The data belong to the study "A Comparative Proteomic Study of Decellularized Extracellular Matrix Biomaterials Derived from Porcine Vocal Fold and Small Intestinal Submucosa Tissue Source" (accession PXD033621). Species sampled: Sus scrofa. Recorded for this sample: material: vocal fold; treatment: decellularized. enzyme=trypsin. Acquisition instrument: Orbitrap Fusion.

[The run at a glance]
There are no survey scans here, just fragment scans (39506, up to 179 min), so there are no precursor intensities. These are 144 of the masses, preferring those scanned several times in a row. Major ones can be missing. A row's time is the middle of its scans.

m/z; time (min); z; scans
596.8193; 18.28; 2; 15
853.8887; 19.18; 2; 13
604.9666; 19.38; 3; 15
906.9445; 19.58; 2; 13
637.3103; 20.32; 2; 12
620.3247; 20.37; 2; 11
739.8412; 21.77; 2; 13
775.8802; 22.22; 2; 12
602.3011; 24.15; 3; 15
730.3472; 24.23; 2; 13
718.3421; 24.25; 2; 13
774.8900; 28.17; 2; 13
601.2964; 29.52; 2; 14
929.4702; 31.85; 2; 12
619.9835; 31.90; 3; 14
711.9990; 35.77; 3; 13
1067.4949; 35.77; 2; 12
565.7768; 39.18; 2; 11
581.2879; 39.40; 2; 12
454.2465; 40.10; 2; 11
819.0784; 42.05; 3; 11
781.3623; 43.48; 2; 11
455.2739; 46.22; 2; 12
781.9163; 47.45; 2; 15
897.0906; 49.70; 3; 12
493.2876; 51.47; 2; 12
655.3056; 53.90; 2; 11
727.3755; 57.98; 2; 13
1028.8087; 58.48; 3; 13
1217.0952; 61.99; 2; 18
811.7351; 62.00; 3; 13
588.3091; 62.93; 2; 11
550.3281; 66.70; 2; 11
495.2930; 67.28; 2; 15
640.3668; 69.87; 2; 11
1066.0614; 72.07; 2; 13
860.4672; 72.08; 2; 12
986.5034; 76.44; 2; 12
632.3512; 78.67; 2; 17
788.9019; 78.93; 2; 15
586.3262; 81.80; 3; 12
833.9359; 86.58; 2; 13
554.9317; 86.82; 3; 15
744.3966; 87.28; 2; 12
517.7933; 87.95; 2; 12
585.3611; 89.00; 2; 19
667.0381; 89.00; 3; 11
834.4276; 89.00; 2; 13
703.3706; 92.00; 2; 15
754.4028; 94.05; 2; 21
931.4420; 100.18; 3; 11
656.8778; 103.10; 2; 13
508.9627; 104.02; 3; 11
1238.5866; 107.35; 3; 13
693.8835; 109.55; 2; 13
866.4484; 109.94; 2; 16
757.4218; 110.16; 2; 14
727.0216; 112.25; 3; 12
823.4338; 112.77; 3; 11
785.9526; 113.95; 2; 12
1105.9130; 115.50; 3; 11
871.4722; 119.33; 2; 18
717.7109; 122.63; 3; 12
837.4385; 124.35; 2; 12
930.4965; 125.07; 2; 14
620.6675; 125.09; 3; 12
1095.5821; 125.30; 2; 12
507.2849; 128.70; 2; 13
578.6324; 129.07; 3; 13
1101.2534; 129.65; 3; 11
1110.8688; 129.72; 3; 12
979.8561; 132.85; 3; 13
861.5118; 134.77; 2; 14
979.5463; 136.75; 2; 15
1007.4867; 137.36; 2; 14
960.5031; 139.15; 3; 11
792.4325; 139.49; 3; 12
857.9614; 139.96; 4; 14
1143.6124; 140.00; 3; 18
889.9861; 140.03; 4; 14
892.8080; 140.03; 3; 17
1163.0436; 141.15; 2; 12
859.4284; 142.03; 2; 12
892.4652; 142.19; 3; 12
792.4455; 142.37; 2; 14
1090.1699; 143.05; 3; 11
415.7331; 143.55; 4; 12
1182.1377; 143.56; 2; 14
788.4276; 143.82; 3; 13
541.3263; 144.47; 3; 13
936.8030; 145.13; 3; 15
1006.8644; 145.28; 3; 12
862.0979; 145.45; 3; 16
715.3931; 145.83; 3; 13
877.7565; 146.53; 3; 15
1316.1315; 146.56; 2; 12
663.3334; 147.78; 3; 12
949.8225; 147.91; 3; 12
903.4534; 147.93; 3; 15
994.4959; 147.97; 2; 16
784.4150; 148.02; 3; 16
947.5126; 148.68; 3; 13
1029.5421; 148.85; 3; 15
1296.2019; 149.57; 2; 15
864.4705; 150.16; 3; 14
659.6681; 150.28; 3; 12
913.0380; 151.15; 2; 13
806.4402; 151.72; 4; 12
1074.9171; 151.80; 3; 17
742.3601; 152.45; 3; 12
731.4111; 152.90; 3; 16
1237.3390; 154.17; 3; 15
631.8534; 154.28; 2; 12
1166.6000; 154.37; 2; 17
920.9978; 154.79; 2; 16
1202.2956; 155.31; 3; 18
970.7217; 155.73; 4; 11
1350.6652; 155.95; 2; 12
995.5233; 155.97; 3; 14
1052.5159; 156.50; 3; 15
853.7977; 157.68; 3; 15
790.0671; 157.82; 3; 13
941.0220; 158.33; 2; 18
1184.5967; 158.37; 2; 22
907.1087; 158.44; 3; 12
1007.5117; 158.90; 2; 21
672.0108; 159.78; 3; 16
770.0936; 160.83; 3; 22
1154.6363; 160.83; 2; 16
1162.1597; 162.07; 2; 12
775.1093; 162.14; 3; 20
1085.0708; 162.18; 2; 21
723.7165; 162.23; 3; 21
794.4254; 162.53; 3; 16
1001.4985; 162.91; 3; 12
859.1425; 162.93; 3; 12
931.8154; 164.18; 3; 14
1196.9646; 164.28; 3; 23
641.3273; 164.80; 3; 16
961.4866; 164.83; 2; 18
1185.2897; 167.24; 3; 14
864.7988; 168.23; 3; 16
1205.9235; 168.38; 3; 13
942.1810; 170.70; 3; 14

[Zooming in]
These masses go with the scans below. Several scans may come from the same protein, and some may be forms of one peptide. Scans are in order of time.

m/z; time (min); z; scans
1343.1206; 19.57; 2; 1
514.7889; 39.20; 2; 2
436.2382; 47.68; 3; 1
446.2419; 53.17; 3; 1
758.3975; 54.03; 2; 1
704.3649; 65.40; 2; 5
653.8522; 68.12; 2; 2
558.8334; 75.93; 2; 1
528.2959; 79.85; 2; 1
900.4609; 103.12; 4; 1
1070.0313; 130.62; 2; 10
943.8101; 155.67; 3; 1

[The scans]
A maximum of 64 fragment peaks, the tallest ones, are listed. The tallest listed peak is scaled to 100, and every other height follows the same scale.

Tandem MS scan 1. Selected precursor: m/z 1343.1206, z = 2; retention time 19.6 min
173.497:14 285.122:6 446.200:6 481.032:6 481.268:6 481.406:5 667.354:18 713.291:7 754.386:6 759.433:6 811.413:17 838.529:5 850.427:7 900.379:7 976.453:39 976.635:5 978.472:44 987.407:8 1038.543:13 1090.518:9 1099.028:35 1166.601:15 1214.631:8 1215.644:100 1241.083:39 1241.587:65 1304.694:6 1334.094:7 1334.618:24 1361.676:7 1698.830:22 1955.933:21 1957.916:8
What it could be: no reliable match

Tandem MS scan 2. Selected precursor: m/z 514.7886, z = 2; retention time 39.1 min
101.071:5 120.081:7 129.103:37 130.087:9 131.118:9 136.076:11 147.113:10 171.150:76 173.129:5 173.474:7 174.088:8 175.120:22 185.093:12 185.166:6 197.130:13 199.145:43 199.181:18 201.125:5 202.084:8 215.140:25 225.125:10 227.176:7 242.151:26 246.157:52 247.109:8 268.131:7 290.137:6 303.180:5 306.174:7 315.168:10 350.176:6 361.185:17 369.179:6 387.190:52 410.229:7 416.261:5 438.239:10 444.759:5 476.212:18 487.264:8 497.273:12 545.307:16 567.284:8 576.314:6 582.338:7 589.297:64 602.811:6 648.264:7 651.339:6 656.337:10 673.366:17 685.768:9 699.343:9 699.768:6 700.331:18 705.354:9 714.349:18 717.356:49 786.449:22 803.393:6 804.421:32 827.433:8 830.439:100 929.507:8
What it could be: {"VVLQIDN(+0.98)AR": 0.99}
Protein: Keratin 19 (KRT19, A0A8D1DHP1) (or a close relative)
Peak annotations: 101.07 [Imm-Q], 171.15 [a2+], 175.12 [y1+], 199.15 [b2+], 242.15 [internal-LQ], 246.16 [y2+], 350.18 [y6-H2O++], 361.19 [y3+], 476.21 [y4+], 589.30 [y5+], 699.34 [y6-H2O+], 700.33 [y6-NH3+], 717.36 [y6+], 830.44 [y7+], 929.51 [y8+]

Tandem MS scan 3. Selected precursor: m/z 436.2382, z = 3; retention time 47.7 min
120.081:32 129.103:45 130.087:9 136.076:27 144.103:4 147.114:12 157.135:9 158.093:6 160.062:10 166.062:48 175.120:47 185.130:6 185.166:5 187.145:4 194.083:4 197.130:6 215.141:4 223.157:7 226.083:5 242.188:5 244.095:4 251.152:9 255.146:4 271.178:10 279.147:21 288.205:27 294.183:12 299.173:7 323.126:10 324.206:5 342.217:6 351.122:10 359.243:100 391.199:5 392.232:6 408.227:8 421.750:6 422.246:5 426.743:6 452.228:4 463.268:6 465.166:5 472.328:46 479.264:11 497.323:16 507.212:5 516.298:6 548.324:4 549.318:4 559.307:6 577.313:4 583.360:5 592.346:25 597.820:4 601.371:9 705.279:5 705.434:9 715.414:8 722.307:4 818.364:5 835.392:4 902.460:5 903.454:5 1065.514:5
What it could be: unknown

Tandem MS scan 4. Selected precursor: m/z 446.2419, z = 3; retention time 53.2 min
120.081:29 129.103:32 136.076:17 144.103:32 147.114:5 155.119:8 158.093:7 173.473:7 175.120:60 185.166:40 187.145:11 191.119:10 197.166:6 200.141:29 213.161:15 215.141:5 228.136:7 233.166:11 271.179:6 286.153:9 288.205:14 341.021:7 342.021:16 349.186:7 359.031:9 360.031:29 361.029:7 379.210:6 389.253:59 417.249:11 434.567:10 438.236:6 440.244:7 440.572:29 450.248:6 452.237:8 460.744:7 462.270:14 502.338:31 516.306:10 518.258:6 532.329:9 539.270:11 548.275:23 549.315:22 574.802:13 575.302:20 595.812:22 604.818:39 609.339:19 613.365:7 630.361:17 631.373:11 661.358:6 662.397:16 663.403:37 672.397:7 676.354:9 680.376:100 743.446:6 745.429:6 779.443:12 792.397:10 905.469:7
What it could be: {"LK(+58.01)YENELTLR": 0.65}
Protein: Keratin 19 (KRT19, A0A8D1DHP1) (or a close relative), if the peptide is right
Peak annotations: 136.08 [Imm-Y], 158.09 [y1-NH3+], 175.12 [y1+], 271.18 [y2-NH3+], 288.21 [y2+], 389.25 [y3+], 440.24 [precursor-H2O+++], 440.57 [precursor-NH3+++], 502.34 [y4+], 613.37 [y5-H2O+], 745.43 [y6+]

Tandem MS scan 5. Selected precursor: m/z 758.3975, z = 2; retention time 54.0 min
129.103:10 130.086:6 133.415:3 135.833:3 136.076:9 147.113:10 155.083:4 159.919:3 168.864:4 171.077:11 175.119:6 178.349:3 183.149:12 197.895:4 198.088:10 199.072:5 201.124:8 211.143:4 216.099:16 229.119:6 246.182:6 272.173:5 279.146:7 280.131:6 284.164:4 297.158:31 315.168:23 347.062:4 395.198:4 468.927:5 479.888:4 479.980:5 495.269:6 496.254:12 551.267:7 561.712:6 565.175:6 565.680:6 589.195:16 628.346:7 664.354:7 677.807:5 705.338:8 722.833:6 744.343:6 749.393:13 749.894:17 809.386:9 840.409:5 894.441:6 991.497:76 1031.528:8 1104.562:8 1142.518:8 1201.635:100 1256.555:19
What it could be: {"QSVPLPTELSSETK": 0.99}
Protein: MICOS complex subunit (A0A8D0MIB2)
Peak annotations: 129.10 [y1-H2O+], 130.09 [y1-NH3+], 147.11 [y1+], 183.15 [internal-PL-CO], 198.09 [b2-H2O+], 199.07 [b2-NH3+], 201.12 [internal-LS], 211.14 [internal-PL], 216.10 [b2+], 297.16 [b3-H2O+], 315.17 [b3+], 395.20 [b4-NH3+], 496.25 [y9++], 551.27 [y5+], 664.35 [y6+], 749.39 [precursor-H2O++], 749.89 [precursor-NH3++], 894.44 [y8+], 991.50 [y9+], 1201.64 [y11+]

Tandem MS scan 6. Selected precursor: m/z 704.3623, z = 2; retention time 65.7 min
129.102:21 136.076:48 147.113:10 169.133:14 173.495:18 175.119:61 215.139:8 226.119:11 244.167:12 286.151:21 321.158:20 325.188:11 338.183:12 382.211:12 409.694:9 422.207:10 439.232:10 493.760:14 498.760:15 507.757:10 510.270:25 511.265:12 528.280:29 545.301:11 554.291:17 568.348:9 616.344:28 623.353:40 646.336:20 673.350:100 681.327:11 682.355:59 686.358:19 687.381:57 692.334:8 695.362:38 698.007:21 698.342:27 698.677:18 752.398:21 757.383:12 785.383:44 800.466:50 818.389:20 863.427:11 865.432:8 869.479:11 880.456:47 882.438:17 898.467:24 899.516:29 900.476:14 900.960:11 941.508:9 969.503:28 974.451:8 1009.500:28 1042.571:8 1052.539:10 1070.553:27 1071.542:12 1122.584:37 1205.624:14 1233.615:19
What it could be: {"(+27.99)-TRLEQEIATYR": 0.80, "T(+27.99)RLEQEIATYR": 0.10}
The fragments leave the site open.
Protein: Keratin 19 (KRT19, A0A8D1DHP1) (or a close relative)
Peak annotations (first sequence): 136.08 [Imm-Y], 175.12 [y1+], 286.15 [b2+], 321.16 [y2-NH3+], 338.18 [y2+], 382.21 [b3-NH3+], 422.21 [y3-NH3+], 439.23 [y3+], 510.27 [y4+], 528.28 [b4+], 623.35 [y5+], 695.36 [precursor-H2O++], 752.40 [y6+], 757.38 [a6+], 785.38 [b6+], 863.43 [y7-NH3+], 880.46 [y7+], 898.47 [b7+], 941.51 [a8+], 969.50 [b8+], 1009.50 [y8+], 1052.54 [b9-H2O+], 1070.55 [b9+], 1122.58 [y9+], 1205.62 [a10+], 1233.62 [b10+]

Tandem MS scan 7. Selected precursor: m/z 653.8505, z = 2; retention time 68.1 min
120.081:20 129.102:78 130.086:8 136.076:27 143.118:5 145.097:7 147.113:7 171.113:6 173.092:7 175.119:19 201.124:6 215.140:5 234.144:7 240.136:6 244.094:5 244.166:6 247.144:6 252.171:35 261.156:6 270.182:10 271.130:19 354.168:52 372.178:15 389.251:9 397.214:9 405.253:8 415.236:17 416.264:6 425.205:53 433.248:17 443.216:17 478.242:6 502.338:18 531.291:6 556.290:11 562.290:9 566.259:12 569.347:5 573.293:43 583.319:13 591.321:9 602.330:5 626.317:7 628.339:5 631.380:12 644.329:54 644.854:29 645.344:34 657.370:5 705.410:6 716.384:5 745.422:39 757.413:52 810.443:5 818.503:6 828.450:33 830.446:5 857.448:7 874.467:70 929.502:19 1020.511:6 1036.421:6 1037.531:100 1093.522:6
What it could be: {"(+27.99)-LKYENELTLR": 0.90}
Protein: Keratin 19 (KRT19, A0A8D1DHP1) (or a close relative)
Peak annotations: 136.08 [Imm-Y], 175.12 [y1+], 215.14 [internal-LT], 244.09 [internal-EN], 252.17 [b2-H2O+], 270.18 [b2+], 389.25 [y3+], 405.25 [a3+], 415.24 [b3-H2O+], 433.25 [b3+], 502.34 [y4+], 562.29 [b4+], 583.32 [y9++], 631.38 [y5+], 644.85 [precursor-H2O++], 645.34 [precursor-NH3++], 745.42 [y6+], 857.45 [y7-NH3+], 874.47 [y7+], 1020.51 [y8-NH3+], 1037.53 [y8+]

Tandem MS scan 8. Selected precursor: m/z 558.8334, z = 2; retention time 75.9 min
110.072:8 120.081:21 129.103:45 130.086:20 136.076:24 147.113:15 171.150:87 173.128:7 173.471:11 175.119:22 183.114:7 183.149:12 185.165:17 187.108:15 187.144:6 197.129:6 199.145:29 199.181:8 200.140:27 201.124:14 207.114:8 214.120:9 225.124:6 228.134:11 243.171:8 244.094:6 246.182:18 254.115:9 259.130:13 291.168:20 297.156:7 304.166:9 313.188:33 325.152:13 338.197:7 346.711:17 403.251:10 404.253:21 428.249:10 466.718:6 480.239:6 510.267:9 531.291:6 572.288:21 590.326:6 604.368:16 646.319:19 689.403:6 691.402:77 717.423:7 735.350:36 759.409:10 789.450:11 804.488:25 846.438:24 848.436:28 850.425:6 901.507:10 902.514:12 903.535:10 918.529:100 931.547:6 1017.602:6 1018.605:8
What it could be: {"VVNISSLLGSK": 0.99}
Protein: Carbonyl reductase (NADPH) (CBR3, F1SGX4)
Peak annotations: 129.10 [y1-H2O+], 130.09 [y1-NH3+], 147.11 [y1+], 171.15 [a2+], 173.13 [internal-IS-CO], 183.11 [internal-IS-H2O], 199.15 [b2+], 200.14 [internal-NI-CO], 201.12 [internal-IS], 214.12 [internal-VN], 228.13 [internal-NI], 291.17 [y3+], 313.19 [b3+], 404.25 [y4+], 604.37 [y6+], 691.40 [y7+], 804.49 [y8+], 901.51 [y9-NH3+], 902.51 [y9-NH3+ isotope], 918.53 [y9+], 1017.60 [y10+]

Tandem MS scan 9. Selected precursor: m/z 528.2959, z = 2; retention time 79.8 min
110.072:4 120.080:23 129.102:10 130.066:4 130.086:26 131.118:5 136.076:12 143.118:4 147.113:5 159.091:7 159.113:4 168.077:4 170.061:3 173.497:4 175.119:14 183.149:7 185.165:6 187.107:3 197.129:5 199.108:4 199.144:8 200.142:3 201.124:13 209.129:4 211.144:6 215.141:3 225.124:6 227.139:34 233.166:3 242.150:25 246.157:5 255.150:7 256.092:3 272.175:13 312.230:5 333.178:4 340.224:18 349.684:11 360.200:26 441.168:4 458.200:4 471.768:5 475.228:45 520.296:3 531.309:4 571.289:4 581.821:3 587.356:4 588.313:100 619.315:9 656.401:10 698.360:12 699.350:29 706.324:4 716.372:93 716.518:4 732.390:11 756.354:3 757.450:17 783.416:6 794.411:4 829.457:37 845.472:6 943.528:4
What it could be: {"(+27.99)-VVLQIDNAR": 0.90}
Protein: Keratin 19 (KRT19, A0A8D1DHP1) (or a close relative)
Peak annotations: 175.12 [y1+], 199.14 [a2+], 209.13 [b2-H2O+], 227.14 [b2+], 242.15 [internal-LQ], 246.16 [y2+], 312.23 [a3+], 340.22 [b3+], 349.68 [y6-H2O++], 360.20 [y3+], 458.20 [y4-NH3+], 475.23 [y4+], 571.29 [y5-NH3+], 588.31 [y5+], 698.36 [y6-H2O+], 699.35 [y6-NH3+], 716.37 [y6+], 829.46 [y7+]

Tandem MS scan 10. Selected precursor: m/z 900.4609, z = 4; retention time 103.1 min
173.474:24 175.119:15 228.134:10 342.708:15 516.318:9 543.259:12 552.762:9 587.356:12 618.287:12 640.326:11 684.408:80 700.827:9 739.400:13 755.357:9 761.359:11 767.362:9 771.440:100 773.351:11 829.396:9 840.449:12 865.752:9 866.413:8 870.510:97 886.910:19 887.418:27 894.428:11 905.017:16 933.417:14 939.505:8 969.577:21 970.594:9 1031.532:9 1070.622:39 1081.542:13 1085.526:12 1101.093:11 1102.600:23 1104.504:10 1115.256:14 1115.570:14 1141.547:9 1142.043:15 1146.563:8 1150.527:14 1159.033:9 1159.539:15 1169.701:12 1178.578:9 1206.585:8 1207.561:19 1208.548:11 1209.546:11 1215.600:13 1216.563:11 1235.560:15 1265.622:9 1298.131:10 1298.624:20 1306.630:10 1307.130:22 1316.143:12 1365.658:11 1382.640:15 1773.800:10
What it could be: {"QQTPDRPSPNMFYIDPEKGDIVTVVSPALLDR": 0.90}
Protein: Cadherin-13 (CDH13, A0A8D0JU15)
Peak annotations: 175.12 [y1+], 342.71 [y6++], 516.32 [y4+], 552.76 [b10-NH3++], 587.36 [y5+], 618.29 [b11-NH3++], 684.41 [y6+], 771.44 [y7+], 773.35 [b13-NH3++], 829.40 [b14-H2O++], 870.51 [y8+], 886.91 [b15-H2O++], 887.42 [b15-H2O++ isotope], 905.02 [y17++], 969.58 [y9+], 1070.62 [y10+], 1104.50 [b10-NH3+], 1150.53 [b20-NH3++], 1159.03 [b20++], 1159.54 [b20++ isotope], 1169.70 [y11+], 1206.59 [b21-H2O++], 1235.56 [b11-NH3+], 1306.63 [b23-H2O++], 1307.13 [b23-NH3++], 1382.64 [b12-NH3+], 1773.80 [b15-NH3+]

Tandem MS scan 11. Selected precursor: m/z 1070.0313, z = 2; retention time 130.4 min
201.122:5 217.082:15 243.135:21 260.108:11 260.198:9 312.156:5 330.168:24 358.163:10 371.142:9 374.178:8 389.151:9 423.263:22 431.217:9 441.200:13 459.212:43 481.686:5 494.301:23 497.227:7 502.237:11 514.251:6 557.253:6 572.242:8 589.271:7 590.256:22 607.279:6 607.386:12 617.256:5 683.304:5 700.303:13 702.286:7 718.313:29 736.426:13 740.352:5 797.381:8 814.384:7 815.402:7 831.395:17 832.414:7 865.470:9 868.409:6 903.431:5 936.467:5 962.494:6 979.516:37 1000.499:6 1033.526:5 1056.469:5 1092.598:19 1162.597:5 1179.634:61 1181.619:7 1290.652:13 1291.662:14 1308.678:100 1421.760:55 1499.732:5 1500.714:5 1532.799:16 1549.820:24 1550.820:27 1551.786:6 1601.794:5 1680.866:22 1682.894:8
What it could be: {"TDLEMQIESLNEELAYLK": 0.99}
Protein: a variant or close relative of Keratin 19 (KRT19, A0A8D1DHP1)
Peak annotations: 217.08 [b2+], 243.14 [internal-LE], 260.11 [internal-MQ], 260.20 [y2+], 312.16 [b3-H2O+], 330.17 [b3+], 358.16 [internal-DLE], 371.14 [internal-EMQ-H2O], 374.18 [internal-LEM], 389.15 [internal-EMQ], 423.26 [y3+], 431.22 [a4+], 441.20 [b4-H2O+], 459.21 [b4+], 494.30 [y4+], 502.24 [internal-LEMQ], 572.24 [b5-H2O+], 590.26 [b5+], 607.39 [y5+], 700.30 [b6-H2O+], 718.31 [b6+], 736.43 [y6+], 831.40 [b7+], 832.41 [y14-NH3++], 865.47 [y7+], 962.49 [y8-NH3+], 979.52 [y8+], 1092.60 [y9+], 1162.60 [y10-NH3+], 1179.63 [y10+], 1291.66 [y11-NH3+], 1308.68 [y11+], 1421.76 [y12+], 1532.80 [y13-NH3+], 1549.82 [y13+], 1550.82 [y13+ isotope], 1680.87 [y14+]

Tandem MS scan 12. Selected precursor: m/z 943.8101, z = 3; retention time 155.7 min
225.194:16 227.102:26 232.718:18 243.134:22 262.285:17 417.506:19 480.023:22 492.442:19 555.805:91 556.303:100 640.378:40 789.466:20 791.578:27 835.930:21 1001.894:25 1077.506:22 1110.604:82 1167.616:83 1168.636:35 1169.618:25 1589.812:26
What it could be: {"TDTLQIEEFLEETLGPPEFPSLAPR": 0.60}
Protein: Chloride intracellular channel 3 (CLIC3, A0A8D1XIS7), if the peptide is right
Peak annotations: 227.10 [internal-PE], 243.13 [internal-IE], 555.81 [y10++], 556.30 [y10++ isotope], 640.38 [y6+], 1077.51 [b9+], 1110.60 [y10+], 1167.62 [y11+]

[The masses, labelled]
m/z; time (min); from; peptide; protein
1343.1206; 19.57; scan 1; unknown; -
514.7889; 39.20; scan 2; VVLQIDN(+0.98)AR; KRT19 (or a close relative)
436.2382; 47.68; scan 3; unknown; -
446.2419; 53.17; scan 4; LK(+58.01)YENELTLR (uncertain); KRT19 (or a close relative), if the peptide is right
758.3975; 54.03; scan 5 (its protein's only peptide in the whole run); QSVPLPTELSSETK; MICOS complex subunit (A0A8D0MIB2) (rests on one peptide)
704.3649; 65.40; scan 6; (+27.99)-TRLEQEIATYR (site uncertain); KRT19 (or a close relative)
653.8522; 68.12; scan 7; (+27.99)-LKYENELTLR; KRT19 (or a close relative)
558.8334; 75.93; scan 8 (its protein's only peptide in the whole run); VVNISSLLGSK; CBR3 (rests on one peptide)
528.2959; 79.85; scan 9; (+27.99)-VVLQIDNAR; KRT19 (or a close relative)
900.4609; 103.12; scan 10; QQTPDRPSPNMFYIDPEKGDIVTVVSPALLDR; CDH13
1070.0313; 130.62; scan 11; TDLEMQIESLNEELAYLK; a variant or close relative of KRT19
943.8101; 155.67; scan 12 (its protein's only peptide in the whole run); TDTLQIEEFLEETLGPPEFPSLAPR (uncertain); CLIC3, if the peptide is right (rests on one peptide)

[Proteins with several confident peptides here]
- Scans 2, 6, 7, 9 and 11: 4 peptides of Keratin 19 (KRT19, A0A8D1DHP1) or of its close relatives. Scan 4 may belong here too.